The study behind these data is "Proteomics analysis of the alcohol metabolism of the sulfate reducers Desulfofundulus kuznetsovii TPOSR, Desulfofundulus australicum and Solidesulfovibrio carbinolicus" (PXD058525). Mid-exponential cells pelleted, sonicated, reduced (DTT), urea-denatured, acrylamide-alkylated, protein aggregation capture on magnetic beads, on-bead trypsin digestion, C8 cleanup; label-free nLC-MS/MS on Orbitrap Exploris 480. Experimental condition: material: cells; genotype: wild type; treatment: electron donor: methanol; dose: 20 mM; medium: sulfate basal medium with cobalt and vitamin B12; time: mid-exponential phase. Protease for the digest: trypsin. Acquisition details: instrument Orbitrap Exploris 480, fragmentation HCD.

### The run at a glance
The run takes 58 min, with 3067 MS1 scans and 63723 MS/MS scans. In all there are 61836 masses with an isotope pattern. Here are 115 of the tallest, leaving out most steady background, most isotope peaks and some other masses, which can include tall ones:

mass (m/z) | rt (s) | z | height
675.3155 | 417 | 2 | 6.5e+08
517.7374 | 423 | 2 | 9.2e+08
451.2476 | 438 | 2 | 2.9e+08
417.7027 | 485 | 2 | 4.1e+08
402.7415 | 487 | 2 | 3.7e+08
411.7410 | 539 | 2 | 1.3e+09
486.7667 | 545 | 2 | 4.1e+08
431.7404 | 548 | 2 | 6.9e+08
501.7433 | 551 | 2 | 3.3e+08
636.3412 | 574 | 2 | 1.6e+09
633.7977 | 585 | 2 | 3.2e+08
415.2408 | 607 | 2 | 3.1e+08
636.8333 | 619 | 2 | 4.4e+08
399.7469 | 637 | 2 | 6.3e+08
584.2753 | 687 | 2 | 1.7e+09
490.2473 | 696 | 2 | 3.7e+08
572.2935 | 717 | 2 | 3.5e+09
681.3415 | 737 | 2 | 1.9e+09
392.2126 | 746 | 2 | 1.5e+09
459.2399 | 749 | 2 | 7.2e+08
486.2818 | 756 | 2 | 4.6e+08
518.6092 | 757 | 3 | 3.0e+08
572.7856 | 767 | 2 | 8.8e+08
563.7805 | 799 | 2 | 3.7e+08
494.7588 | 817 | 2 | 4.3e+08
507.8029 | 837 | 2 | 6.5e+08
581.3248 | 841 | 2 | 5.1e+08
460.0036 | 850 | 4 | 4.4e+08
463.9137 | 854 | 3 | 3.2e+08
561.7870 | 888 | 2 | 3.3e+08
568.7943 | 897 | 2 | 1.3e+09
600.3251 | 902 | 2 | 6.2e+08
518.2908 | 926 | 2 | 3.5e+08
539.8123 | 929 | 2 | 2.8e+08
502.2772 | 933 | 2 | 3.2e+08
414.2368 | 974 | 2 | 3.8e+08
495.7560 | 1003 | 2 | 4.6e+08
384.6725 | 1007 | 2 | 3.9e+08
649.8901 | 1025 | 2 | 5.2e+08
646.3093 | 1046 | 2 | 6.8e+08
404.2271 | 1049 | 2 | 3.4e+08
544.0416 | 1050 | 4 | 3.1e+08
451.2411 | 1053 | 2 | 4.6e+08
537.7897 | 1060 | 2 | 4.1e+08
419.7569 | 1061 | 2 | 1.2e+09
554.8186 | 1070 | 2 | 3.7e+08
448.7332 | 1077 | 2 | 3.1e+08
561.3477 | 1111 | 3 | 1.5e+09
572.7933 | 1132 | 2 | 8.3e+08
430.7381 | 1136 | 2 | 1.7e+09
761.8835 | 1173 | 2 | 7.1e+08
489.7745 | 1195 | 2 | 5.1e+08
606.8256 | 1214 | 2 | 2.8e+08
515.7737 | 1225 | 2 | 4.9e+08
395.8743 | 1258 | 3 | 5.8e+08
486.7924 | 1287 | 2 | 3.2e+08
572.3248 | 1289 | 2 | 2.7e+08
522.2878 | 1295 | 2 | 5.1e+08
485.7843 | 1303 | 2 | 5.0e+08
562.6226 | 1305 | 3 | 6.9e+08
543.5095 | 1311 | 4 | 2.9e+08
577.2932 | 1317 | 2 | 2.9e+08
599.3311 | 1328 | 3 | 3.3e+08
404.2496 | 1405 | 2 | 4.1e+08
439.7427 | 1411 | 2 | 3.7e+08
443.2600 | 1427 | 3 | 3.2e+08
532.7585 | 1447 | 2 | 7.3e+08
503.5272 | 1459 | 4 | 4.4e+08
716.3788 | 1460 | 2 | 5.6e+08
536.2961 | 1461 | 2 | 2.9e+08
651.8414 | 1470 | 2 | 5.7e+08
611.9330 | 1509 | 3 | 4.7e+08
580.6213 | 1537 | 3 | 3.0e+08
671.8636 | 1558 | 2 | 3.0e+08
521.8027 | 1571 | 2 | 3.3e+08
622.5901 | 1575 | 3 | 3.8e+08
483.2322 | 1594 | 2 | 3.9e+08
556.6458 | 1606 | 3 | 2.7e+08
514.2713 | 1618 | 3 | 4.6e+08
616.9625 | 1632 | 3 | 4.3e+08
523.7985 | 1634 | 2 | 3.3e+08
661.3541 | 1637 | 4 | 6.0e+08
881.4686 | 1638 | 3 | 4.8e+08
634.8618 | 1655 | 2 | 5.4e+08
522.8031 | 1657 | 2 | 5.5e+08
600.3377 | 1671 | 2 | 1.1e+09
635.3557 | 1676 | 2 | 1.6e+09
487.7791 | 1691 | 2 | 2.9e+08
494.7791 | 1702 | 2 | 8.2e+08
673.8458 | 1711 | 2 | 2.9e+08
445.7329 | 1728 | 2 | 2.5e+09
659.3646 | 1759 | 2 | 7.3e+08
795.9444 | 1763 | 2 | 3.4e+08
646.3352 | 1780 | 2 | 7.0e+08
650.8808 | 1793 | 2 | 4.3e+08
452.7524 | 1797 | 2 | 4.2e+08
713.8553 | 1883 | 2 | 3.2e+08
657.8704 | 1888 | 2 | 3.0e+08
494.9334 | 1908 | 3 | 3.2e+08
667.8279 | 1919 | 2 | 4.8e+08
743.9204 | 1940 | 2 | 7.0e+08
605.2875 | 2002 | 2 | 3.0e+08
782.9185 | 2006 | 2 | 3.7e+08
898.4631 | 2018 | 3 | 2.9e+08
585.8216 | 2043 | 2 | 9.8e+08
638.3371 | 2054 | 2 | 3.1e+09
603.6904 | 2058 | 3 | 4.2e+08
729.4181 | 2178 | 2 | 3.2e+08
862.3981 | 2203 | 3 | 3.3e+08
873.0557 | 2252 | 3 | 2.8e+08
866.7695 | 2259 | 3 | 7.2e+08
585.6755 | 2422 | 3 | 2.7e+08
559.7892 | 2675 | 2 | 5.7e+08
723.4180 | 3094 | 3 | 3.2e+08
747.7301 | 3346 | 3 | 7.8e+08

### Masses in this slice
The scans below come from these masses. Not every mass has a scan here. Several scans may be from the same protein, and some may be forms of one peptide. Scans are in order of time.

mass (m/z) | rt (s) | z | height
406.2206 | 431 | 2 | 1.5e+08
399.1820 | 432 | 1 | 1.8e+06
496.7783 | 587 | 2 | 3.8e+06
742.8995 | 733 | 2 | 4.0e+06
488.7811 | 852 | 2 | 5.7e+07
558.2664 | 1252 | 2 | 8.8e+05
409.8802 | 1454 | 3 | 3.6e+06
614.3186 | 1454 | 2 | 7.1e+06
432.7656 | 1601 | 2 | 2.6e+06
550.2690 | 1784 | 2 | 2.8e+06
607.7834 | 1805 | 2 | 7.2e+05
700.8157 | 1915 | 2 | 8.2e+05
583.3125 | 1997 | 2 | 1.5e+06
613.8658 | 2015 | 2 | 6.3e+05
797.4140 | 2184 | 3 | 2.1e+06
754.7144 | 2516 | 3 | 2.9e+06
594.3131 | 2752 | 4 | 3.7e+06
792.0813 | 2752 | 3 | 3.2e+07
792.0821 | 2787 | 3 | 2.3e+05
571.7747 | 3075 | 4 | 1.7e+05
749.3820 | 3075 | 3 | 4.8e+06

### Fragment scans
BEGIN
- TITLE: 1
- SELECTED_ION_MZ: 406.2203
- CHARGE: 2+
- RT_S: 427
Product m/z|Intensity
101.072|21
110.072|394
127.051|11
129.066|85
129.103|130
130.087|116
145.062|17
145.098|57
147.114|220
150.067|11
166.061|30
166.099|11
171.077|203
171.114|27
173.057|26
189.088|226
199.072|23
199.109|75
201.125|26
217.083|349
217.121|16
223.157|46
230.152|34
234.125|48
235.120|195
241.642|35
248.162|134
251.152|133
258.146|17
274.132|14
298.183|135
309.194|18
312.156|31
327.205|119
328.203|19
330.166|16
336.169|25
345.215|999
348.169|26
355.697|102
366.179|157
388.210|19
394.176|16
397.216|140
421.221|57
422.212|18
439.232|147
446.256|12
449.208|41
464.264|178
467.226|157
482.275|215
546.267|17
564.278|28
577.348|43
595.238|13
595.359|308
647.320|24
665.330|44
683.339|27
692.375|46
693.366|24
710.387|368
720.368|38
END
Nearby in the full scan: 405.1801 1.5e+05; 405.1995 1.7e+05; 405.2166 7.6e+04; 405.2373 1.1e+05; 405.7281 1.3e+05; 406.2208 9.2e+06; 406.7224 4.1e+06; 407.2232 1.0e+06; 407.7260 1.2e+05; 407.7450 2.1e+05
Suggested sequence: TDLHPTK
Estimated probability: 0.99
Protein: Malate dehydrogenase (C3Y92_04735, A0A4P6HIF0, Solidesulfovibrio carbinolicus)
Peak labels: y3 = 345.215, imm(H) = 110.072, y6 = 710.387, b2 = 217.083, y5 = 595.359, a2 = 189.088, y1 = 147.114, y4 = 482.275, internal HP = 235.120, y4-H2O = 464.264, internal DLH = 366.179, b4 = 467.226, a4 = 439.232, precursor-H2O 2+ = 397.216, y5 2+ = 298.183, y2 = 248.162, internal LH = 251.152, y1-H2O = 129.103, y3-H2O = 327.205, y1-NH3 = 130.087, y6 2+ = 355.697, internal PT = 199.109, y6-H2O = 692.375, internal LH-CO = 223.157, b6 = 665.330, y5-H2O = 577.348, y4 2+ = 241.642, y2-H2O = 230.152, b3-H2O = 312.156, b5 = 564.278, internal PT-CO = 171.114, internal HPT = 336.169, b6-H2O = 647.320, y6-NH3 = 693.366, b2-H2O = 199.072, b5-H2O = 546.267, b3 = 330.166

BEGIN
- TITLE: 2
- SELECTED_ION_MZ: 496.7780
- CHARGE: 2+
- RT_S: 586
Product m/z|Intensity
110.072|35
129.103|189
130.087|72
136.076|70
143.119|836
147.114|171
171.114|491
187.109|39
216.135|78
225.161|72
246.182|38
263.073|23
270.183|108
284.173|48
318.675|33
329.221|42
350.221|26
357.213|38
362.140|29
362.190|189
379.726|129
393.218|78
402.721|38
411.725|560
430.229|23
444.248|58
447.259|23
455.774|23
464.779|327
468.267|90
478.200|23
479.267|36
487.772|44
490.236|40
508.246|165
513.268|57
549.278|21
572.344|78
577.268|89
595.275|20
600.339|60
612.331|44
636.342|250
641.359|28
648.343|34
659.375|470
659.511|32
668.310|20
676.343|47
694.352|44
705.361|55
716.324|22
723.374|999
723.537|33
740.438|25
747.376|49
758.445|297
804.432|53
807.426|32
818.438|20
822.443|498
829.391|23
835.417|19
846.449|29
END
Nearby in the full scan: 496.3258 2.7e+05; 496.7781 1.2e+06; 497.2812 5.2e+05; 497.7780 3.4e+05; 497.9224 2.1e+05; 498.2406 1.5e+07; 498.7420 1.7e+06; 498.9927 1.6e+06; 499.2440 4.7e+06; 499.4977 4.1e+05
Suggested sequence: GLVSKDM[Oxidation]VK
Estimated probability: 0.99
Protein: Malate dehydrogenase (C3Y92_04735, A0A4P6HIF0, Solidesulfovibrio carbinolicus)
Peak labels: y6 = 723.374, a2 = 143.119, y7 2+ = 411.725, y7 = 822.443, b2 = 171.114, y6-CH4SO = 659.375, precursor-CH4SO 2+ = 464.779, y7-CH4SO = 758.445, y5 = 636.342, y6 2+ = 362.190, y1-H2O = 129.103, y1 = 147.114, y4 = 508.246, y7-CH4SO 2+ = 379.726, b3 = 270.183, y8 2+ = 468.267, a6 = 572.344, y3 = 393.218, internal SK = 216.135, y1-NH3 = 130.087, b6 = 600.339, y4-CH4SO = 444.248, y6-H2O = 705.361, y7-H2O = 804.432, b7 = 747.376, precursor-H2O 2+ = 487.772, a4 = 329.221, y4-H2O = 490.236, internal VS = 187.109, y2 = 246.182, b4 = 357.213, y7-H2O 2+ = 402.721, y5 2+ = 318.675, internal DM[Oxidation]V = 362.140, b8 = 846.449, internal SKDM[Oxidation] = 478.200, internal DM[Oxidation] = 263.073, internal VSKD = 430.229

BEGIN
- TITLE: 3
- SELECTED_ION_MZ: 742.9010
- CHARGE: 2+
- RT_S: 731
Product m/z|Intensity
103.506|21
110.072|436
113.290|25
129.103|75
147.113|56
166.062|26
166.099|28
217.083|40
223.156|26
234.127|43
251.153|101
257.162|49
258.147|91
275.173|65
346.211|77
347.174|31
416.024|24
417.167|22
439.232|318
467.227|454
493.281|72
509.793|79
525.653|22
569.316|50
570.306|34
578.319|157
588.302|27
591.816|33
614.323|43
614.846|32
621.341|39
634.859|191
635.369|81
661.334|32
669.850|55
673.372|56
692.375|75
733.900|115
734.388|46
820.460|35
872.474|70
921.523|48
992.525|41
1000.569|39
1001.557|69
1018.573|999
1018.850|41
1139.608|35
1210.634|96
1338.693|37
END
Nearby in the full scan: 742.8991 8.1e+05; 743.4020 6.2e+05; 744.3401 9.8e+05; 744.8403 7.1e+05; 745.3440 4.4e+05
Compared with scan 1, the neutral mass is about 673.36 Da heavier. Shared peaks include that scan's b2, b4 and y1. Shifted by that mass, divided by the ion's charge: scan 1's b6 to 1338.693 (b12 here), y2 to 921.523 (y8 here), y3 to 1018.573 (y9 here), y4 2+ to 578.319 (y10 2+ here), y5 2+ to 634.859 (y11 2+ here).
Suggested sequence: TDLHPTKAQFAQK
Estimated probability: 0.99
Protein: Malate dehydrogenase (C3Y92_04735, A0A4P6HIF0, Solidesulfovibrio carbinolicus)
Peak labels: y9 = 1018.573, b4 = 467.227, imm(H) = 110.072, a4 = 439.232, y11 2+ = 634.859, y10 2+ = 578.319, precursor-H2O 2+ = 733.900, internal LH = 251.153, b11 = 1210.634, y2-NH3 = 258.147, y9 2+ = 509.793, y3 = 346.211, y6 = 692.375, y1-H2O = 129.103, y4 = 493.281, y9-NH3 = 1001.557, y2 = 275.173, internal PTKAQF = 673.372, y1 = 147.113, b12 2+ = 669.850, y10-H2O 2+ = 569.316, y2-H2O = 257.162, y8 = 921.523, precursor-NH3 2+ = 734.388, b9 = 992.525, b2 = 217.083, y5 = 621.341, y9-H2O = 1000.569, b12 = 1338.693, y7 = 820.460, b10 = 1139.608, b10 2+ = 570.306, b12-NH3 2+ = 661.334, internal AQF = 347.174, internal LH-CO = 223.156

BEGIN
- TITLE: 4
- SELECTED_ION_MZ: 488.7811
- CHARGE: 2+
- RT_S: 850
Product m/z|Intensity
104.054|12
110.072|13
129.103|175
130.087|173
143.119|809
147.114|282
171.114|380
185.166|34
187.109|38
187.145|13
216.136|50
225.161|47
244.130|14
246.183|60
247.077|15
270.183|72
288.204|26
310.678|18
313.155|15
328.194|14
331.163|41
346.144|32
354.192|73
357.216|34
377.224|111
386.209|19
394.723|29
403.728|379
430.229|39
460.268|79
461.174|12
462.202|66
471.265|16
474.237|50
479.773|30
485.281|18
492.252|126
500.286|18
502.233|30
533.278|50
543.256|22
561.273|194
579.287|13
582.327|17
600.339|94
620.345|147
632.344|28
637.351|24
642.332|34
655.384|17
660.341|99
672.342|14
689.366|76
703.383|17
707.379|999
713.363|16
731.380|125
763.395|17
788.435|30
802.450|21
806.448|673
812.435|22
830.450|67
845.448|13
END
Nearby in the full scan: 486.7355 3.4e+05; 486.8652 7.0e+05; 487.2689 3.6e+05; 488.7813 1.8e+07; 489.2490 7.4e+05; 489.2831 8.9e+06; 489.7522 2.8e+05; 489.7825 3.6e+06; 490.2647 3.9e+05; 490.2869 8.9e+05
Relative to scan 2, this peptide measures about 15.99 Da lighter. Shared peaks include that scan's b2, b3, b4, b6, y1 and y2. Moved by the same mass: scan 2's b7 to 731.380, b8 to 830.450, y3 to 377.224, y4 to 492.252, y5 to 620.345.
Suggested sequence: GLVSKDMVK
Estimated probability: 0.99
Protein: Malate dehydrogenase (C3Y92_04735, A0A4P6HIF0, Solidesulfovibrio carbinolicus)
Peak labels: y6 = 707.379, a2 = 143.119, y7 = 806.448, b2 = 171.114, y7 2+ = 403.728, y1 = 147.114, y1-H2O = 129.103, y1-NH3 = 130.087, y5 = 620.345, y4 = 492.252, b7 = 731.380, y3 = 377.224, b6 = 600.339, y8 2+ = 460.268, y6-H2O = 689.366, y6 2+ = 354.192, b3 = 270.183, b8 = 830.450, internal SKDM = 462.202, y2 = 246.183, internal SK = 216.136, y4-H2O = 474.237, internal SKD = 331.163, internal VSKD = 430.229, internal VS = 187.109, b4 = 357.216, internal DMV = 346.144, precursor-H2O 2+ = 479.773, y7-H2O = 788.435, y7-H2O 2+ = 394.723, b8-H2O = 812.435, a8 = 802.450, y5 2+ = 310.678, b6-H2O = 582.327, a7 = 703.383, b7-H2O = 713.363, internal DM = 247.077, internal SKD-H2O = 313.155, internal KD = 244.130, imm(M) = 104.054

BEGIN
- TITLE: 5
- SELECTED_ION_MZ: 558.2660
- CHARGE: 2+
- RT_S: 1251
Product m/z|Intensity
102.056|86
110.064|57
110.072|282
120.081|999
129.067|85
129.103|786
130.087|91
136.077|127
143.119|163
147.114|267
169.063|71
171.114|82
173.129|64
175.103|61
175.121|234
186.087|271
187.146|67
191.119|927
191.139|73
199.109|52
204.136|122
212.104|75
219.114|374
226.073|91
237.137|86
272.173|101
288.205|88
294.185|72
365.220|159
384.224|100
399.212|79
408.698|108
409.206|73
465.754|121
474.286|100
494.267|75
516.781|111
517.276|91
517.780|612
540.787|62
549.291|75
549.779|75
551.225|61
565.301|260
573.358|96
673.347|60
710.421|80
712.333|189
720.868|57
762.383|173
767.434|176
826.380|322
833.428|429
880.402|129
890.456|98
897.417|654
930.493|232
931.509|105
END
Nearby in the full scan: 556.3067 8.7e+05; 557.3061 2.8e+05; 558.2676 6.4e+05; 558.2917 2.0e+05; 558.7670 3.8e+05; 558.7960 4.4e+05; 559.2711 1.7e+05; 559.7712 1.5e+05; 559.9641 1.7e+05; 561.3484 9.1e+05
Suggested sequence: AFANM[Oxidation]AEAFK
Estimated probability: 0.99
Protein: Malate dehydrogenase (C3Y92_04735, A0A4P6HIF0, Solidesulfovibrio carbinolicus)
Peak labels: imm(F) = 120.081, a2 = 191.119, y1-H2O = 129.103, y8 = 897.417, b2 = 219.114, y7 = 826.380, internal AN = 186.087, y1 = 147.114, y5 = 565.301, y6 = 712.333, y7-CH4SO = 762.383, y3 = 365.220, y8-NH3 = 880.402, y1-NH3 = 130.087, imm(E) = 102.056, y4 = 494.267, y2 = 294.185, b5 = 551.225

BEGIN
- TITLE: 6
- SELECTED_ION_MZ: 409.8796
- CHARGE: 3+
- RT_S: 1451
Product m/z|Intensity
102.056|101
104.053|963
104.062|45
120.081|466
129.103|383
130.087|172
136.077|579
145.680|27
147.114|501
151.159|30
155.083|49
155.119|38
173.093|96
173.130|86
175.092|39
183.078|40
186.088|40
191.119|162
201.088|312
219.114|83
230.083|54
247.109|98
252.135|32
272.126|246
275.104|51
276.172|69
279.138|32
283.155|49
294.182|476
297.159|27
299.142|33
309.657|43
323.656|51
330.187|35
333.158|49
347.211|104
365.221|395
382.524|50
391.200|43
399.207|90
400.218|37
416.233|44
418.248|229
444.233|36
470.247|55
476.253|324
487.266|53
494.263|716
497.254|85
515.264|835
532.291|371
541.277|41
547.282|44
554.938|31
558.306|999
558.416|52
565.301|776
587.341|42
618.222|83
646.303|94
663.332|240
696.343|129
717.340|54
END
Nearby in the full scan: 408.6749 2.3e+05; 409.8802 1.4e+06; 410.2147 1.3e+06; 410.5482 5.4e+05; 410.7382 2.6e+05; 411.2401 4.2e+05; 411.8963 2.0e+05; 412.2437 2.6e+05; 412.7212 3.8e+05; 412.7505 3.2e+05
Compared with scan 5, the neutral mass is about 112.10 Da heavier. Shared peaks include scan 5's y1, y2, y3, y4 and y5. Moved by the same mass: scan 5's b5 to 663.332 (b6 here).
Suggested sequence: KAFANMAEAFK
Estimated probability: 0.99
Protein: Malate dehydrogenase (C3Y92_04735, A0A4P6HIF0, Solidesulfovibrio carbinolicus)
Peak labels: imm(M) = 104.053, b5-NH3 = 515.264, y5 = 565.301, y4 = 494.263, y1 = 147.114, y2 = 294.182, imm(F) = 120.081, y3 = 365.221, y1-H2O = 129.103, b5 = 532.291, y4-H2O = 476.253, internal AE = 201.088, internal AEA = 272.126, b6 = 663.332, b4 = 418.248, y1-NH3 = 130.087, internal AF-CO = 191.119, y6 = 696.343, b3 = 347.211, imm(E) = 102.056, internal AE-CO = 173.093, b6-NH3 = 646.303, internal AF = 219.114, y2-H2O = 276.172, b7-NH3 = 717.340, b6-NH3 2+ = 323.656, internal FAN = 333.158, y5 2+ = 283.155, internal AN = 186.088, internal AE-H2O = 183.078, b3-NH3 = 330.187

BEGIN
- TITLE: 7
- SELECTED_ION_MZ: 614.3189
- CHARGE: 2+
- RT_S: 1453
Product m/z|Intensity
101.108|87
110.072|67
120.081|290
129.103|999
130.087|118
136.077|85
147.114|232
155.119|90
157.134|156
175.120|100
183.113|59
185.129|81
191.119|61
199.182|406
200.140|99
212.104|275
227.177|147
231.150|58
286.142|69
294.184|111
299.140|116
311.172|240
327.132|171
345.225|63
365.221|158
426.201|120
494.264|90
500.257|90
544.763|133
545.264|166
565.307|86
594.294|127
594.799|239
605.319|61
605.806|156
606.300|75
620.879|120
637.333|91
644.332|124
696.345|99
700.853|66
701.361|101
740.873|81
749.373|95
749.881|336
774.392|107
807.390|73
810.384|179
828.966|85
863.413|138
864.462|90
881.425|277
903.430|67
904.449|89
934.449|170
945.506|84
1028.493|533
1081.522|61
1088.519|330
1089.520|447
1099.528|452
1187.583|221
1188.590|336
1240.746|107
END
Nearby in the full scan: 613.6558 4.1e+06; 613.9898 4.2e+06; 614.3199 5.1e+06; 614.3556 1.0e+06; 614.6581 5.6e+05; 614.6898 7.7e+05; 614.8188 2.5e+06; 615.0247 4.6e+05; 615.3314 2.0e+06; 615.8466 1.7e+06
The same neutral mass as scan 6, at another charge and at about the same time. Recurring here: scan 6's y1, y2, y3, y4, y5 and y6.
Suggested sequence: KAFANMAEAFK
Estimated probability: 0.99
Protein: Malate dehydrogenase (C3Y92_04735, A0A4P6HIF0, Solidesulfovibrio carbinolicus)
Peak labels: y1-H2O = 129.103, y9 = 1028.493, y10 = 1099.528, imm(F) = 120.081, y8 = 881.425, y1 = 147.114, y7 = 810.384, b9 = 934.449, y3 = 365.221, precursor-NH3 2+ = 605.806, b8 = 863.413, y1-NH3 = 130.087, y2 = 294.184, y6 = 696.345, b2 = 200.140, y4 = 494.264, a1 = 101.108, y5 = 565.307, b10 = 1081.522, precursor-H2O 2+ = 605.319, b2-NH3 = 183.113
Likely co-fragmented peptide: ILDPNVVGQEHYEVAR (3+), giving y1 = 175.120, b2 = 227.177, y3 = 345.225, y5 = 637.333, y6 = 774.392, y9 = 1088.519, y10 = 1187.583

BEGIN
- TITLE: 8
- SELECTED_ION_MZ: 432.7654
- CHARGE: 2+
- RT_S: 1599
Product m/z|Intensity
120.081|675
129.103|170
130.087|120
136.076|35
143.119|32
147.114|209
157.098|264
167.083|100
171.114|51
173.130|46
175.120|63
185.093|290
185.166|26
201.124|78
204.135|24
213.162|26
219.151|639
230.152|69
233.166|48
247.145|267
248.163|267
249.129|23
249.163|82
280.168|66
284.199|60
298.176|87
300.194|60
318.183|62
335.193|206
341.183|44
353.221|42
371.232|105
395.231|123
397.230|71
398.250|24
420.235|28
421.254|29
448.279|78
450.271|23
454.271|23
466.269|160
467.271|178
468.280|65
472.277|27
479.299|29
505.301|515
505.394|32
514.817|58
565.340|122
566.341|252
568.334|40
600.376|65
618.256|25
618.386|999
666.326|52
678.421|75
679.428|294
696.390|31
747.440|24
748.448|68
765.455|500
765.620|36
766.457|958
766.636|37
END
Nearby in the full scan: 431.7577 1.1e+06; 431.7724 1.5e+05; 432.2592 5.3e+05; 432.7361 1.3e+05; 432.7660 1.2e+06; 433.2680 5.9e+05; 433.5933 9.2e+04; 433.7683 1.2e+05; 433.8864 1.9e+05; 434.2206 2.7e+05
Suggested sequence: VFLGLSTK
Estimated probability: 0.99
Protein: Malate dehydrogenase (C3Y92_04735, A0A4P6HIF0, Solidesulfovibrio carbinolicus)
Peak labels: y6 = 618.386, imm(F) = 120.081, a2 = 219.151, y5 = 505.301, y7 = 765.455, b2 = 247.145, y2 = 248.163, y1 = 147.114, y3 = 335.193, y1-H2O = 129.103, y1-NH3 = 130.087, internal LGLS = 371.232, y4 = 448.279, internal LS = 201.124, y2-H2O = 230.152, y6-H2O = 600.376, internal FLG = 318.183, internal LGL = 284.199, internal LG = 171.114, internal LS-CO = 173.130, internal LG-CO = 143.119, y7-H2O = 747.440

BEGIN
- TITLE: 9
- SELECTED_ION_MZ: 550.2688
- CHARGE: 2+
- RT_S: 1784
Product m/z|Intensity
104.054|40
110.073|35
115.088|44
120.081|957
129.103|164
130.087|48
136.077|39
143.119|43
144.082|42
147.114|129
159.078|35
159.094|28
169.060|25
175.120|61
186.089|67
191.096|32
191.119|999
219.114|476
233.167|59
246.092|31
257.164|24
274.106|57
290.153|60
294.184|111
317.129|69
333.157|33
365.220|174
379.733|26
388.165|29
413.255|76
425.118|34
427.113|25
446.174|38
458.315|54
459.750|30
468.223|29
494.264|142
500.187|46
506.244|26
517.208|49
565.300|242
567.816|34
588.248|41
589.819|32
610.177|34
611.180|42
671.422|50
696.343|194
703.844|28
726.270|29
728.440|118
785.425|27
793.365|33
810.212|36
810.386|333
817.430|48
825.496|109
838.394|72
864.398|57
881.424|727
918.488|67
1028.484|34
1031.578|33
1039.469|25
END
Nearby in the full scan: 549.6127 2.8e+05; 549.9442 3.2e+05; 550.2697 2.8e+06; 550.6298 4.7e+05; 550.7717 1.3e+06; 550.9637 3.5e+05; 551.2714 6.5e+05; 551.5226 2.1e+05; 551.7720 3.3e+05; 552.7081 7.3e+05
Against scan 5, the neutral mass is about 15.99 Da lighter. Shared peaks include scan 5's b2, y1, y2, y3, y4 and y5. Moved by the same mass: that scan's y6 to 696.343, y7 to 810.386, y8 to 881.424.
Suggested sequence: AFANMAEAFK
Estimated probability: 0.99
Protein: Malate dehydrogenase (C3Y92_04735, A0A4P6HIF0, Solidesulfovibrio carbinolicus)
Peak labels: a2 = 191.119, imm(F) = 120.081, y8 = 881.424, b2 = 219.114, y7 = 810.386, y5 = 565.300, y6 = 696.343, y3 = 365.220, y1-H2O = 129.103, y4 = 494.264, y1 = 147.114, y2 = 294.184, internal ANM = 317.129, internal AN = 186.089, b3 = 290.153, y8-NH3 = 864.398, y1-NH3 = 130.087, imm(M) = 104.054, internal NMAE = 446.174, y9 = 1028.484, y7-NH3 = 793.365, internal FAN = 333.157, internal NM = 246.092, internal ANMA = 388.165

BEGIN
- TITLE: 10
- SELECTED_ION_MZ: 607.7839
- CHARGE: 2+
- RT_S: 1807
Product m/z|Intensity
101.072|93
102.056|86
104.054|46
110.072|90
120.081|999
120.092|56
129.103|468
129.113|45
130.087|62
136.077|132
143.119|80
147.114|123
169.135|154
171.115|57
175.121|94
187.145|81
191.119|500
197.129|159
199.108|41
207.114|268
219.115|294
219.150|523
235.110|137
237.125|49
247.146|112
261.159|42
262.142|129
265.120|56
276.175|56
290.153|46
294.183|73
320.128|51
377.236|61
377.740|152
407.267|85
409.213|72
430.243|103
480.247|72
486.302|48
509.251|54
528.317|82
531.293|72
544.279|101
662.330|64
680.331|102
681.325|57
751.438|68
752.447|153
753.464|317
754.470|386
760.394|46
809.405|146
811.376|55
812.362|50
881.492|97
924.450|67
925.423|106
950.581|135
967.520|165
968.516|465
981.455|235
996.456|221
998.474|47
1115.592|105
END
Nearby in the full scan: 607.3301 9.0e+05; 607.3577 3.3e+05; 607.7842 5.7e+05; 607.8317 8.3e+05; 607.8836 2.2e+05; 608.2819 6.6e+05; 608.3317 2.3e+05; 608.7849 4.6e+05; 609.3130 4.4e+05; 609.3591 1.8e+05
Against scan 9, this peptide measures about 115.03 Da heavier. The peaks in common include that scan's b2 and b3. Moved by the same mass: that scan's y1 to 262.142 (y2 here), y2 to 409.213 (y3 here), y3 to 480.247 (y4 here), y5 to 680.331 (y6 here), y6 to 811.376 (y7 here).
Suggested sequence: AFANMAEAFKD
Estimated probability: 0.95
Protein: Malate dehydrogenase (C3Y92_04735, A0A4P6HIF0, Solidesulfovibrio carbinolicus)
Peak labels: imm(F) = 120.081, a2 = 191.119, b2 = 219.115, y9 = 996.456, y2 = 262.142, y8 = 925.423, y6 = 680.331, imm(E) = 102.056, y3 = 409.213, y4 = 480.247, y6-H2O = 662.330, y7 = 811.376, imm(M) = 104.054, b3 = 290.153

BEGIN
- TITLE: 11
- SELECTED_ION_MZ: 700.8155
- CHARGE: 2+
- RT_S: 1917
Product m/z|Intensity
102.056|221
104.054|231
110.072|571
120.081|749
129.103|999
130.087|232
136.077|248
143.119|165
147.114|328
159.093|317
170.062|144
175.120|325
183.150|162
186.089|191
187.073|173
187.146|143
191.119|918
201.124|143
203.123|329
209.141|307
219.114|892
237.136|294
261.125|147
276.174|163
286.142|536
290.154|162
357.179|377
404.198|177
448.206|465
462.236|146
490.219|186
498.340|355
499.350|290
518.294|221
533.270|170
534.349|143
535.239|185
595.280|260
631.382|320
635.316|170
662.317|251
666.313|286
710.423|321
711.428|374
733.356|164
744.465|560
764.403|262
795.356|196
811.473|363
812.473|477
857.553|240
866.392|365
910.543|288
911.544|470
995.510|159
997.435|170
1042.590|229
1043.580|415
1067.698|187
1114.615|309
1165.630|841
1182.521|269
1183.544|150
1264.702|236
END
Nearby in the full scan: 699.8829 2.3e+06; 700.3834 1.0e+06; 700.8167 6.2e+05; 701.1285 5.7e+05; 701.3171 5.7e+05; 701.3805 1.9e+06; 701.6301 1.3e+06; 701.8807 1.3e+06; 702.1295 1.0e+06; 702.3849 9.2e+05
Compared with scan 10, this peptide measures about 186.06 Da heavier. The peaks in common include scan 10's b2 and b3. Shifted by that mass: that scan's y2 to 448.206 (y4 here), y3 to 595.280 (y5 here), y4 to 666.313 (y6 here), y6 to 866.392 (y8 here), y7 to 997.435 (y9 here).
Suggested sequence: AFANMAEAFKDAD
Estimated probability: 0.99
Protein: Malate dehydrogenase (C3Y92_04735, A0A4P6HIF0, Solidesulfovibrio carbinolicus)
Peak labels: a2 = 191.119, b2 = 219.114, imm(F) = 120.081, y4 = 448.206, y8 = 866.392, y6 = 666.313, y11 = 1182.521, y5 = 595.280, imm(M) = 104.054, imm(E) = 102.056, y7 = 795.356, y9-H2O 2+ = 490.219, b5 = 535.239, b4 = 404.198, y2-H2O = 187.073, y9 = 997.435, b3 = 290.154, internal AFKD = 462.236

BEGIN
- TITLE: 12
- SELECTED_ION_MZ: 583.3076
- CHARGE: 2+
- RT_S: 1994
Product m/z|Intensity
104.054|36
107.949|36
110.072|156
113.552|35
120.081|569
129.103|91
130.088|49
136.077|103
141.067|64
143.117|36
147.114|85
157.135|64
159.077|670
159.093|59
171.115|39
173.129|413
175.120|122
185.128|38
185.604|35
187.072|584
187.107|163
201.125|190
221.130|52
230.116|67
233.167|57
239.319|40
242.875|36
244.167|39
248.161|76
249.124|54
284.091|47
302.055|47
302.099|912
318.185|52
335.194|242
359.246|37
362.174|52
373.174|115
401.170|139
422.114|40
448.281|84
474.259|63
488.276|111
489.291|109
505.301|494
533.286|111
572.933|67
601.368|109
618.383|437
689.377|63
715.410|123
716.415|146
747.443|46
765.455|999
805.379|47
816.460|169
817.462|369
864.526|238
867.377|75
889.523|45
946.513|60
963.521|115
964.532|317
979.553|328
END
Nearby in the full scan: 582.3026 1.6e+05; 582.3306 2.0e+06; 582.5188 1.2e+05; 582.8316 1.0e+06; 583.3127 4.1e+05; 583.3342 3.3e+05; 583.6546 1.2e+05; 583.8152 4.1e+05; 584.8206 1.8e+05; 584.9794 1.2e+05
Compared with scan 8, the neutral mass is about 301.08 Da heavier. Recurring here: scan 8's y1, y2, y3, y4, y5, y6 and y7.
Suggested sequence: DADVFLGLSTK
Estimated probability: 0.90
Protein: Malate dehydrogenase (C3Y92_04735, A0A4P6HIF0, Solidesulfovibrio carbinolicus)
Peak labels: y7 = 765.455, b3 = 302.099, a2 = 159.077, b2 = 187.072, imm(F) = 120.081, y5 = 505.301, y6 = 618.383, internal LS-CO = 173.129, y9 = 979.553, y3 = 335.194, y8 = 864.526, internal LS = 201.125, b4 = 401.170, a4 = 373.174, y5-NH3 = 488.276, y1-H2O = 129.103, y1 = 147.114, y4 = 448.281, y2 = 248.161, internal DVF = 362.174, internal FLG = 318.185, y1-NH3 = 130.088, b3-H2O = 284.091, y7-H2O = 747.443, internal LG = 171.115, internal LG-CO = 143.117

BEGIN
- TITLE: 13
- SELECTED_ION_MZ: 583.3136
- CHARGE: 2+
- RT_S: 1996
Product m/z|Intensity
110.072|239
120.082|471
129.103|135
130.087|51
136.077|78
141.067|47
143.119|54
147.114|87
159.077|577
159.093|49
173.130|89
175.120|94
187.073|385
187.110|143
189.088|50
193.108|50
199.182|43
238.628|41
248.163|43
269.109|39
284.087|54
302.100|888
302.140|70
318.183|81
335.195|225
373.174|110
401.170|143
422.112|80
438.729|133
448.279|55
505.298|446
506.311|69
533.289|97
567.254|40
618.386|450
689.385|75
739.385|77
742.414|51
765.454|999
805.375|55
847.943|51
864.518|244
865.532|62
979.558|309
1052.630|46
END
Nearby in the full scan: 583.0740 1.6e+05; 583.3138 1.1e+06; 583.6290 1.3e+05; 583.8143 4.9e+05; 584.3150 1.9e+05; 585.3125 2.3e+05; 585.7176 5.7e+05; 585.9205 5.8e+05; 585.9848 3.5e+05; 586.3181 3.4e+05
Same precursor as scan 12 and at about the same time. Shared peaks include scan 12's y2, y3, y4, y5, y6, y7, y8 and y9.
Suggested sequence: DADVFLGLSTK
Estimated probability: 0.99
Protein: Malate dehydrogenase (C3Y92_04735, A0A4P6HIF0, Solidesulfovibrio carbinolicus)
Peak labels: y7 = 765.454, b3 = 302.100, a2 = 159.077, imm(F) = 120.082, y6 = 618.386, y5 = 505.298, b2 = 187.073, y9 = 979.558, y8 = 864.518, y3 = 335.195, b4 = 401.170, y1-H2O = 129.103, a4 = 373.174, y1 = 147.114, internal FLG = 318.183, y4 = 448.279, b3-H2O = 284.087, y1-NH3 = 130.087, internal ST = 189.088, y2 = 248.163

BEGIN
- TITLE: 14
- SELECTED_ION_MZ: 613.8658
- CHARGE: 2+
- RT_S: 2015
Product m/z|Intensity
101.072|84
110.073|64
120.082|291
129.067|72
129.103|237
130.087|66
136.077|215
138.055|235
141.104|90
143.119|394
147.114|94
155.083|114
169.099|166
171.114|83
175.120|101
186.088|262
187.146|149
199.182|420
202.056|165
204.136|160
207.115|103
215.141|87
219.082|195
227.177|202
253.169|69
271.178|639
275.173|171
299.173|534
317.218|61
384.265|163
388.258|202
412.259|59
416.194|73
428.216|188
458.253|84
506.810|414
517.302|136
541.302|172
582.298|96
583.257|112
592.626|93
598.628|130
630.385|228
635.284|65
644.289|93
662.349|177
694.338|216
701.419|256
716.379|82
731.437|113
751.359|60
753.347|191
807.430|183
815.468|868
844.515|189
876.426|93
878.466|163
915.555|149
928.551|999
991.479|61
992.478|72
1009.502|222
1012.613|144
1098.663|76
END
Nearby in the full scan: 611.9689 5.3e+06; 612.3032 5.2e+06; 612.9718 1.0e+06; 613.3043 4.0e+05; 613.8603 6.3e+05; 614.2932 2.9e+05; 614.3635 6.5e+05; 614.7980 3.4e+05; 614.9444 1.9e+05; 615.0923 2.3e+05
Suggested sequence: GAGIINALEIAGK
Estimated probability: 0.99
Protein: Malate dehydrogenase (C3Y92_04735, A0A4P6HIF0, Solidesulfovibrio carbinolicus)
Peak labels: y9 = 928.551, y8 = 815.468, a4 = 271.178, b4 = 299.173, b3 = 186.088, y7 = 701.419, y1-H2O = 129.103, y6 = 630.385, y4 = 388.258, internal NALE = 428.216, y3 = 275.173, a5 = 384.265, y2 = 204.136, y5 = 517.302, y1 = 147.114, a2 = 101.072, y11 = 1098.663, b2 = 129.067, y1-NH3 = 130.087, b5 = 412.259

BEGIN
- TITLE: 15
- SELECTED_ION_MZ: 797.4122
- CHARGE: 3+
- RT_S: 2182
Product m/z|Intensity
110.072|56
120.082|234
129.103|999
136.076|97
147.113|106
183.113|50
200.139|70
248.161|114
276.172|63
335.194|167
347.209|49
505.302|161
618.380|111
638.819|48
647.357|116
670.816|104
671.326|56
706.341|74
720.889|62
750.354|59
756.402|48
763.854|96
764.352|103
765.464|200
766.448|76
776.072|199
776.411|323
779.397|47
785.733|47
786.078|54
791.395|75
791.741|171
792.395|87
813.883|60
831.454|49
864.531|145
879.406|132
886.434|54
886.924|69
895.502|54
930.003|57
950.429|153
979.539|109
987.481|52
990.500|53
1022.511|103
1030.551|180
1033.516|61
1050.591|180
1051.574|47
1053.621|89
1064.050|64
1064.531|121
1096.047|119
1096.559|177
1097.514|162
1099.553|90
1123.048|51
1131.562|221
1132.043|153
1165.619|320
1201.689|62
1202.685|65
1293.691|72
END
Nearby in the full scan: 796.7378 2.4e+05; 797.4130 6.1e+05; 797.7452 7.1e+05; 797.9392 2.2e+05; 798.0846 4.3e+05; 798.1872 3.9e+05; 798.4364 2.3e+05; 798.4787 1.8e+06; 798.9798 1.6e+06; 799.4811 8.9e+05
Relative to scan 13, the neutral mass is about 1224.60 Da heavier. The peaks in common include scan 13's y1, y2, y3, y5, y6, y7, y8 and y9.
Suggested sequence: KAFANM[Oxidation]AEAFKDADVFLGLSTK
Estimated probability: 0.99
Protein: Malate dehydrogenase (C3Y92_04735, A0A4P6HIF0, Solidesulfovibrio carbinolicus)
Peak labels: y1-H2O = 129.103, precursor-CH4SO 3+ isotope = 776.411, y11 = 1165.619, imm(F) = 120.082, y21 2+ = 1131.562, y7 = 765.464, precursor-CH4SO 3+ = 776.072, y10 = 1050.591, precursor-NH3 3+ = 791.741, y3 = 335.194, b10 = 1097.514, y5 = 505.302, b9 = 950.429, y8 = 864.531, b8 = 879.406, y20 2+ = 1096.047, y12 2+ = 647.357, y2 = 248.161, y6 = 618.380, y9 = 979.539, y1 = 147.113, b12 2+ = 670.816, y19 2+ = 1022.511, b14 2+ isotope = 764.352, b14 2+ = 763.854, precursor-H2O 3+ = 791.395, b13 2+ = 706.341, y12 = 1293.691, b2 = 200.139, b16 2+ = 886.924, y20-CH4SO 2+ = 1064.050, internal FK = 276.172, y13 2+ = 720.889, b10-CH4SO = 1033.516, b7 = 750.354, y21-NH3 2+ = 1123.048, b2-NH3 = 183.113, b3 = 347.209, y14 2+ = 756.402

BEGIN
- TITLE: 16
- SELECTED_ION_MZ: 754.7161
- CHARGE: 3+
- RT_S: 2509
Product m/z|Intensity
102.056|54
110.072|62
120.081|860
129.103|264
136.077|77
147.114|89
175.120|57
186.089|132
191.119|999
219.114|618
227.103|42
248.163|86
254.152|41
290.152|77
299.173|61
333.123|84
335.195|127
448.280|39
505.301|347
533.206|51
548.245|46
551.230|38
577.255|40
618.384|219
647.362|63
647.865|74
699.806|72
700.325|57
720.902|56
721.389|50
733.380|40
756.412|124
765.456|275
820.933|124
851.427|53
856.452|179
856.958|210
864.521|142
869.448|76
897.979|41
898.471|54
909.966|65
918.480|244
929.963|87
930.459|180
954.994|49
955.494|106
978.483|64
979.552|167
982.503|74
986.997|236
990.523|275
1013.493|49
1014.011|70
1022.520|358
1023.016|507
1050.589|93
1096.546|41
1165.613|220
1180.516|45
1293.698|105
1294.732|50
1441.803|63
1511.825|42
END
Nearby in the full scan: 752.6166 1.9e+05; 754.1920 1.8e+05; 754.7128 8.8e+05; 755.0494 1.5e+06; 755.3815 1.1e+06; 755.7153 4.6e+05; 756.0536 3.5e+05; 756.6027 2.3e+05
Against scan 15, the neutral mass is about 128.09 Da lighter. Shared peaks include scan 15's y9, y10, y11, y12, y12 2+, y13 2+, y14 2+ and y19 2+. Moved by the same mass, divided by the ion's charge: that scan's b3 to 219.114 (b2 here), b14 2+ to 699.806 (b13 2+ here).
Suggested sequence: AFANM[Oxidation]AEAFKDADVFLGLSTK
Estimated probability: 0.99
Protein: Malate dehydrogenase (C3Y92_04735, A0A4P6HIF0, Solidesulfovibrio carbinolicus)
Peak labels: a2 = 191.119, imm(F) = 120.081, b2 = 219.114, y19 2+ isotope = 1023.016, y19 2+ = 1022.520, y5 = 505.301, y7 = 765.456, y1-H2O = 129.103, y18 2+ = 986.997, y11 = 1165.613, y6 = 618.384, y16 2+ isotope = 856.958, y17 2+ isotope = 930.459, y16 2+ = 856.452, y9 = 979.552, y8 = 864.521, internal AN = 186.089, y3 = 335.195, y14 2+ = 756.412, y15 2+ = 820.933, y18-CH4SO 2+ isotope = 955.494, y12 = 1293.698, y10 = 1050.589, y1 = 147.114, y17 2+ = 929.963, y2 = 248.163, internal ANM[Oxidation] = 333.123, b3 = 290.152, y12 2+ isotope = 647.865, b13 2+ = 699.806, y19-NH3 2+ = 1014.011, y18-NH3 2+ = 978.483, y12 2+ = 647.362, y13 2+ = 720.902, imm(E) = 102.056, y18-CH4SO 2+ = 954.994, y19-H2O 2+ = 1013.493, y14 = 1511.825, precursor-CH4SO 3+ = 733.380, y4 = 448.280, b5 = 551.230

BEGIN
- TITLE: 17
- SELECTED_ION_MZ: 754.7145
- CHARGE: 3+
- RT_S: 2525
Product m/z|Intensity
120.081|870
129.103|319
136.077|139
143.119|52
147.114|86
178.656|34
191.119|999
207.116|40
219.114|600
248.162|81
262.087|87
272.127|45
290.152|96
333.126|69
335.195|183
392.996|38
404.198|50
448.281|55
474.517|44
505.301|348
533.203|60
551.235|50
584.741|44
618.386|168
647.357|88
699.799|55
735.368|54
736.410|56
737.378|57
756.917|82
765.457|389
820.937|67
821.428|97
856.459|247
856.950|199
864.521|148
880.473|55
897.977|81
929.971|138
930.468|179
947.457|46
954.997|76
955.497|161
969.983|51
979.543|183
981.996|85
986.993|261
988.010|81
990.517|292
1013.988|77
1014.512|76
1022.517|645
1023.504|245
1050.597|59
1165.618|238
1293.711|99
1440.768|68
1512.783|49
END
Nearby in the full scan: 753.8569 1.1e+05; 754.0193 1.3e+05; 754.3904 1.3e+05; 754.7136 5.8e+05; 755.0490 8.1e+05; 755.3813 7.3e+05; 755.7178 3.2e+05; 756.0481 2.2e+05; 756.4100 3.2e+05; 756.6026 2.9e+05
The same precursor as scan 16 and at about the same time. The peaks in common include scan 16's y11, y12, y12 2+, y15 2+, y16 2+, y17 2+, y18 2+ and y19 2+.
Suggested sequence: AFANM[Oxidation]AEAFKDADVFLGLSTK
Estimated probability: 0.99
Protein: Malate dehydrogenase (C3Y92_04735, A0A4P6HIF0, Solidesulfovibrio carbinolicus)
Peak labels: a2 = 191.119, imm(F) = 120.081, y19 2+ = 1022.517, b2 = 219.114, y7 = 765.457, y5 = 505.301, y1-H2O = 129.103, y19-CH4SO 2+ = 990.517, y18 2+ = 986.993, y16 2+ = 856.459, y11 = 1165.618, y3 = 335.195, y9 = 979.543, y17 2+ isotope = 930.468, y6 = 618.386, y18-CH4SO 2+ isotope = 955.497, y8 = 864.521, y17 2+ = 929.971, y12 = 1293.711, b3 = 290.152, y12 2+ = 647.357, internal NM[Oxidation] = 262.087, y1 = 147.114, y17-CH4SO 2+ = 897.977, y2 = 248.162, y19-NH3 2+ = 1013.988, y18-CH4SO 2+ = 954.997, internal ANM[Oxidation] = 333.126, y13 = 1440.768, y15 2+ = 820.937, y10 = 1050.597, b13 2+ = 699.799, y4 = 448.281, b4 = 404.198, b5 = 551.235, internal AEA = 272.127

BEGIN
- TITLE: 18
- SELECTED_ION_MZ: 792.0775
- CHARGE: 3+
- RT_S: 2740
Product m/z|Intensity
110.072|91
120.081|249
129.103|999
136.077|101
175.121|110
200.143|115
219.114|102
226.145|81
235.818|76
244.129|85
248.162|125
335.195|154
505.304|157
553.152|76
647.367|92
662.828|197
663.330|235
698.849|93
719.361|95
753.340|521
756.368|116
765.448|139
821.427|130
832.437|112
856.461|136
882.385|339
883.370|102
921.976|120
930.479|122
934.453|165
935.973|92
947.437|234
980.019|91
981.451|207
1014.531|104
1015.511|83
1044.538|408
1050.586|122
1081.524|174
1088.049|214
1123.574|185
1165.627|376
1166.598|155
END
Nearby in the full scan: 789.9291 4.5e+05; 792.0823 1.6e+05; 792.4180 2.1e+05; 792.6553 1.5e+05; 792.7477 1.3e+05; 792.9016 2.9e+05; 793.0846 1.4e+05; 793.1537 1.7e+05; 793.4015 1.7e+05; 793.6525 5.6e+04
Compared with scan 15, this peptide measures about 16.00 Da lighter. Recurring here: scan 15's b2, y2, y3, y5, y7, y10, y11 and y12 2+. Moved by the same mass, divided by the ion's charge: that scan's b10 to 1081.524, b12 2+ to 662.828, y19 2+ to 1014.531, y20 2+ to 1088.049, y21 2+ to 1123.574.
Suggested sequence: KAFANMAEAFKDADVFLGLSTK
Estimated probability: 0.99
Protein: Malate dehydrogenase (C3Y92_04735, A0A4P6HIF0, Solidesulfovibrio carbinolicus)
Peak labels: y1-H2O = 129.103, y11 = 1165.627, imm(F) = 120.081, b6 = 663.330, y20 2+ = 1088.049, b12 2+ = 662.828, y21 2+ = 1123.574, b10 = 1081.524, b9 = 934.453, y5 = 505.304, y3 = 335.195, y7 = 765.448, y16 2+ = 856.461, y2 = 248.162, y10 = 1050.586, y17 2+ = 921.976, b2 = 200.143, y19 2+ = 1014.531, y12 2+ = 647.367

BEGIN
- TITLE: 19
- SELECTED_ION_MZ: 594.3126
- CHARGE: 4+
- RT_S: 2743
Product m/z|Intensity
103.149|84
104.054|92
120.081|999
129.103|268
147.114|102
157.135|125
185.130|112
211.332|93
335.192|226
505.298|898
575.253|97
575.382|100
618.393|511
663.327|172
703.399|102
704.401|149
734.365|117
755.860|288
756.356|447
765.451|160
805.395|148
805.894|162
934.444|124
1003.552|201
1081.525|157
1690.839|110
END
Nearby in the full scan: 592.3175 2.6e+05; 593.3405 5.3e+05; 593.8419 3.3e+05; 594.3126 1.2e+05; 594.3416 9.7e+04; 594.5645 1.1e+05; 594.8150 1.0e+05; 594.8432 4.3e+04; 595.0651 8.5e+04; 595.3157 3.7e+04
The same neutral mass as scan 18, at another charge and at about the same time. The peaks in common include that scan's b6, b9, b10, y3, y5 and y7.
Suggested sequence: KAFANMAEAFKDADVFLGLSTK
Estimated probability: 0.90
Protein: Malate dehydrogenase (C3Y92_04735, A0A4P6HIF0, Solidesulfovibrio carbinolicus)
Peak labels: imm(F) = 120.081, y5 = 505.298, y6 = 618.393, b14 2+ isotope = 756.356, b14 2+ = 755.860, y1-H2O = 129.103, y3 = 335.192, b6 = 663.327, b15 2+ isotope = 805.894, y7 = 765.451, b10 = 1081.525, b15 2+ = 805.395, b9 = 934.444, b7 = 734.365, y1 = 147.114, imm(M) = 104.054

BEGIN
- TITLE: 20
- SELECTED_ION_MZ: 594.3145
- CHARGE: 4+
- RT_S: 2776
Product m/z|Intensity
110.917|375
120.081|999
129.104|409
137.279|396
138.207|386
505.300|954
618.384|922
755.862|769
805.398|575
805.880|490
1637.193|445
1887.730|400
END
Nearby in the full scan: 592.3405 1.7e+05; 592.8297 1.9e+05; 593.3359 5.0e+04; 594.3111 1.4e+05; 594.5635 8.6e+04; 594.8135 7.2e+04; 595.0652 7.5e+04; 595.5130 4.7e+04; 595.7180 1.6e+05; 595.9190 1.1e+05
The same precursor as scan 19. Shared peaks include scan 19's b14 2+, b15 2+, y5 and y6.
Suggested sequence: KAFANMAEAFKDADVFLGLSTK
Estimated probability: 0.60
Other contenders: none of these (0.40)
Protein: Malate dehydrogenase (C3Y92_04735, A0A4P6HIF0, Solidesulfovibrio carbinolicus), if the peptide is right
Peak labels: imm(F) = 120.081, y5 = 505.300, y6 = 618.384, b14 2+ = 755.862, b15 2+ = 805.398

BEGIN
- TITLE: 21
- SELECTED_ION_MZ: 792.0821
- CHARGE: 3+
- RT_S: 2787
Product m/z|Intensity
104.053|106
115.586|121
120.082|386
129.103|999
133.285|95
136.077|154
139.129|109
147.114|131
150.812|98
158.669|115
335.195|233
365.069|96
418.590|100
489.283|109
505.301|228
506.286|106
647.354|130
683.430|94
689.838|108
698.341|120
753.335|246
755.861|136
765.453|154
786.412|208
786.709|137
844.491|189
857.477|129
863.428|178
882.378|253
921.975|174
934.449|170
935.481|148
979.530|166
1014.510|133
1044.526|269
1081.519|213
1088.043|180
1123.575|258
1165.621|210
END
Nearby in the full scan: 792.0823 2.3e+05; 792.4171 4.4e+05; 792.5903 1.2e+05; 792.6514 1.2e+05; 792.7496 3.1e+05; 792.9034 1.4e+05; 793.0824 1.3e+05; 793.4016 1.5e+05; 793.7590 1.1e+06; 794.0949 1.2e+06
The same neutral mass as scan 19, at another charge. The peaks in common include scan 19's b9, b10, b14 2+, y1, y3, y5 and y7.
Suggested sequence: KAFANMAEAFKDADVFLGLSTK
Estimated probability: 0.99
Protein: Malate dehydrogenase (C3Y92_04735, A0A4P6HIF0, Solidesulfovibrio carbinolicus)
Peak labels: y1-H2O = 129.103, imm(F) = 120.082, y21 2+ = 1123.575, y3 = 335.195, y5 = 505.301, b10 = 1081.519, y11 = 1165.621, precursor-NH3 3+ = 786.412, y20 2+ = 1088.043, b8 = 863.428, y17 2+ = 921.975, b9 = 934.449, y9 = 979.530, y7 = 765.453, b17 2+ = 935.481, b14 2+ = 755.861, y19 2+ = 1014.510, y1 = 147.114, y12 2+ = 647.354, b13 2+ = 698.341, b13-NH3 2+ = 689.838, imm(M) = 104.053

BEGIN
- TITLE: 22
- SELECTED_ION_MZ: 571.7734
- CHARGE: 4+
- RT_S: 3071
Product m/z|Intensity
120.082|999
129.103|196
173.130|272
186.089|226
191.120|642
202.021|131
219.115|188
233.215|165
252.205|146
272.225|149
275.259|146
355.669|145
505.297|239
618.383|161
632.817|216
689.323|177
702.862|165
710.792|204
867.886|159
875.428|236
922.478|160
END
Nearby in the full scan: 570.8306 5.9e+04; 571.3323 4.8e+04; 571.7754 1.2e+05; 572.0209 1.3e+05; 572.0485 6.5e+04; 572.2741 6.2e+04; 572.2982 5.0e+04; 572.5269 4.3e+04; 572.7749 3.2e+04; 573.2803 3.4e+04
Suggested sequence: AFANMAEAFKDADVFLGLSTK + a calcium ion in place of two protons (+37.947 Da) (site open)
Estimated probability: 0.40
Other contenders: none of these (0.60)
Protein: Malate dehydrogenase (C3Y92_04735, A0A4P6HIF0, Solidesulfovibrio carbinolicus), if the peptide is right
Peak labels: imm(F) = 120.082, a2 = 191.120, y5 = 505.297, y16 2+ = 875.428, internal AN = 186.089, b13 2+ = 710.792, y1-H2O = 129.103, b2 = 219.115, y19 3+ = 689.323, y6 = 618.383

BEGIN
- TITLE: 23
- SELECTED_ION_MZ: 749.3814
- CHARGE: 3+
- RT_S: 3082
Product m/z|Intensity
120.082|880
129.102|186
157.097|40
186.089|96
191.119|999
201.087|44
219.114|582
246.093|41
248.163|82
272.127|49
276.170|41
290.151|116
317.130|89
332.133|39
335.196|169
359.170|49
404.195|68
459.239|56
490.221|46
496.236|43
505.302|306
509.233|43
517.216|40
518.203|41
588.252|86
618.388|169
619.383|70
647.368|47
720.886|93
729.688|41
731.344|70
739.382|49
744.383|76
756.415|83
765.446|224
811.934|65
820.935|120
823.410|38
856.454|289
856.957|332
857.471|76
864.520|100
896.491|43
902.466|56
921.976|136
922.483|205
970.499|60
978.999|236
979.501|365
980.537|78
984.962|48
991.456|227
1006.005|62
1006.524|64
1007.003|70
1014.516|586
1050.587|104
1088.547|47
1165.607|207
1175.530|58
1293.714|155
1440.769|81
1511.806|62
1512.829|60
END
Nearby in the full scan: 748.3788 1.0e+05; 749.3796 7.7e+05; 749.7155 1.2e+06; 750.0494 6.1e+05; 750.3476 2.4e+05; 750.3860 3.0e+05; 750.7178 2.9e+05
Against scan 17, the neutral mass is about 16.00 Da lighter. Recurring here: scan 17's y8, y10, y11, y12, y12 2+, y13, y15 2+ and y16 2+. Moved by the same mass, divided by the ion's charge: scan 17's y17 2+ to 921.976, y18 2+ to 978.999, y19 2+ to 1014.516.
Suggested sequence: AFANMAEAFKDADVFLGLSTK
Estimated probability: 0.99
Protein: Malate dehydrogenase (C3Y92_04735, A0A4P6HIF0, Solidesulfovibrio carbinolicus)
Peak labels: a2 = 191.119, imm(F) = 120.082, y19 2+ = 1014.516, b2 = 219.114, y18 2+ isotope = 979.501, y16 2+ isotope = 856.957, y5 = 505.302, y16 2+ = 856.454, y18 2+ = 978.999, y7 = 765.446, y11 = 1165.607, y17 2+ isotope = 922.483, y1-H2O = 129.102, y3 = 335.196, y6 = 618.388, y12 = 1293.714, y17 2+ = 921.976, y15 2+ = 820.935, b3 = 290.151, y10 = 1050.587, y8 = 864.520, internal AN = 186.089, y13 2+ = 720.886, internal ANM = 317.130, y14 2+ = 756.415, y2 = 248.163, y13 = 1440.769, b4 = 404.195, y15-H2O 2+ = 811.934, y19-NH3 2+ = 1006.005, y14 = 1511.806, y18-NH3 2+ = 970.499, internal AEA = 272.127, y12 2+ = 647.368, internal AE = 201.087, b5-NH3 = 518.203, internal NM = 246.093, internal FK = 276.170, internal MAE = 332.133

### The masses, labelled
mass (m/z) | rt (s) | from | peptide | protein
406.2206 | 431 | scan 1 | TDLHPTK | Malate dehydrogenase (A0A4P6HIF0)
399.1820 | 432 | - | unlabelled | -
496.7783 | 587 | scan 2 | GLVSKDM[Oxidation]VK | Malate dehydrogenase (A0A4P6HIF0)
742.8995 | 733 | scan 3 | TDLHPTKAQFAQK | Malate dehydrogenase (A0A4P6HIF0)
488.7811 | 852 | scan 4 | GLVSKDMVK | Malate dehydrogenase (A0A4P6HIF0)
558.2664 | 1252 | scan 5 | AFANM[Oxidation]AEAFK | Malate dehydrogenase (A0A4P6HIF0)
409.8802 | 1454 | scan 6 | KAFANMAEAFK | Malate dehydrogenase (A0A4P6HIF0)
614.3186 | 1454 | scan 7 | KAFANMAEAFK | Malate dehydrogenase (A0A4P6HIF0)
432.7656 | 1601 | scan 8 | VFLGLSTK | Malate dehydrogenase (A0A4P6HIF0)
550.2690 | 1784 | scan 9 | AFANMAEAFK | Malate dehydrogenase (A0A4P6HIF0)
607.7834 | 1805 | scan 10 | AFANMAEAFKD | Malate dehydrogenase (A0A4P6HIF0)
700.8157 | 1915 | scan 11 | AFANMAEAFKDAD | Malate dehydrogenase (A0A4P6HIF0)
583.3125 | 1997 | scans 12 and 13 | DADVFLGLSTK | Malate dehydrogenase (A0A4P6HIF0)
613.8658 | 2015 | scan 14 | GAGIINALEIAGK | Malate dehydrogenase (A0A4P6HIF0)
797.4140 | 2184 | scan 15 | KAFANM[Oxidation]AEAFKDADVFLGLSTK | Malate dehydrogenase (A0A4P6HIF0)
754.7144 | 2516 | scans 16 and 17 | AFANM[Oxidation]AEAFKDADVFLGLSTK | Malate dehydrogenase (A0A4P6HIF0)
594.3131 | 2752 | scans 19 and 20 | KAFANMAEAFKDADVFLGLSTK | Malate dehydrogenase (A0A4P6HIF0)
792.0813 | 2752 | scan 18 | KAFANMAEAFKDADVFLGLSTK | Malate dehydrogenase (A0A4P6HIF0)
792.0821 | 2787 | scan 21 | KAFANMAEAFKDADVFLGLSTK | Malate dehydrogenase (A0A4P6HIF0)
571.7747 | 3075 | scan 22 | AFANMAEAFKDADVFLGLSTK plus a calcium ion in place of two protons (+37.947 Da), site not determined (only a guess) | Malate dehydrogenase (A0A4P6HIF0), if the peptide is right
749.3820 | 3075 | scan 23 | AFANMAEAFKDADVFLGLSTK | Malate dehydrogenase (A0A4P6HIF0)

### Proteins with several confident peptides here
- Scans 1, 2, 3, 4, 5, 6, 7, 8, 9, 10, 11, 12, 13, 14, 15, 16, 17, 18, 19, 21 and 23: 12 peptides of Malate dehydrogenase (C3Y92_04735, A0A4P6HIF0, Solidesulfovibrio carbinolicus). These scans cover residues 171-183 and 230-273 of its 439 residues. Scans 20 and 22 may belong here too.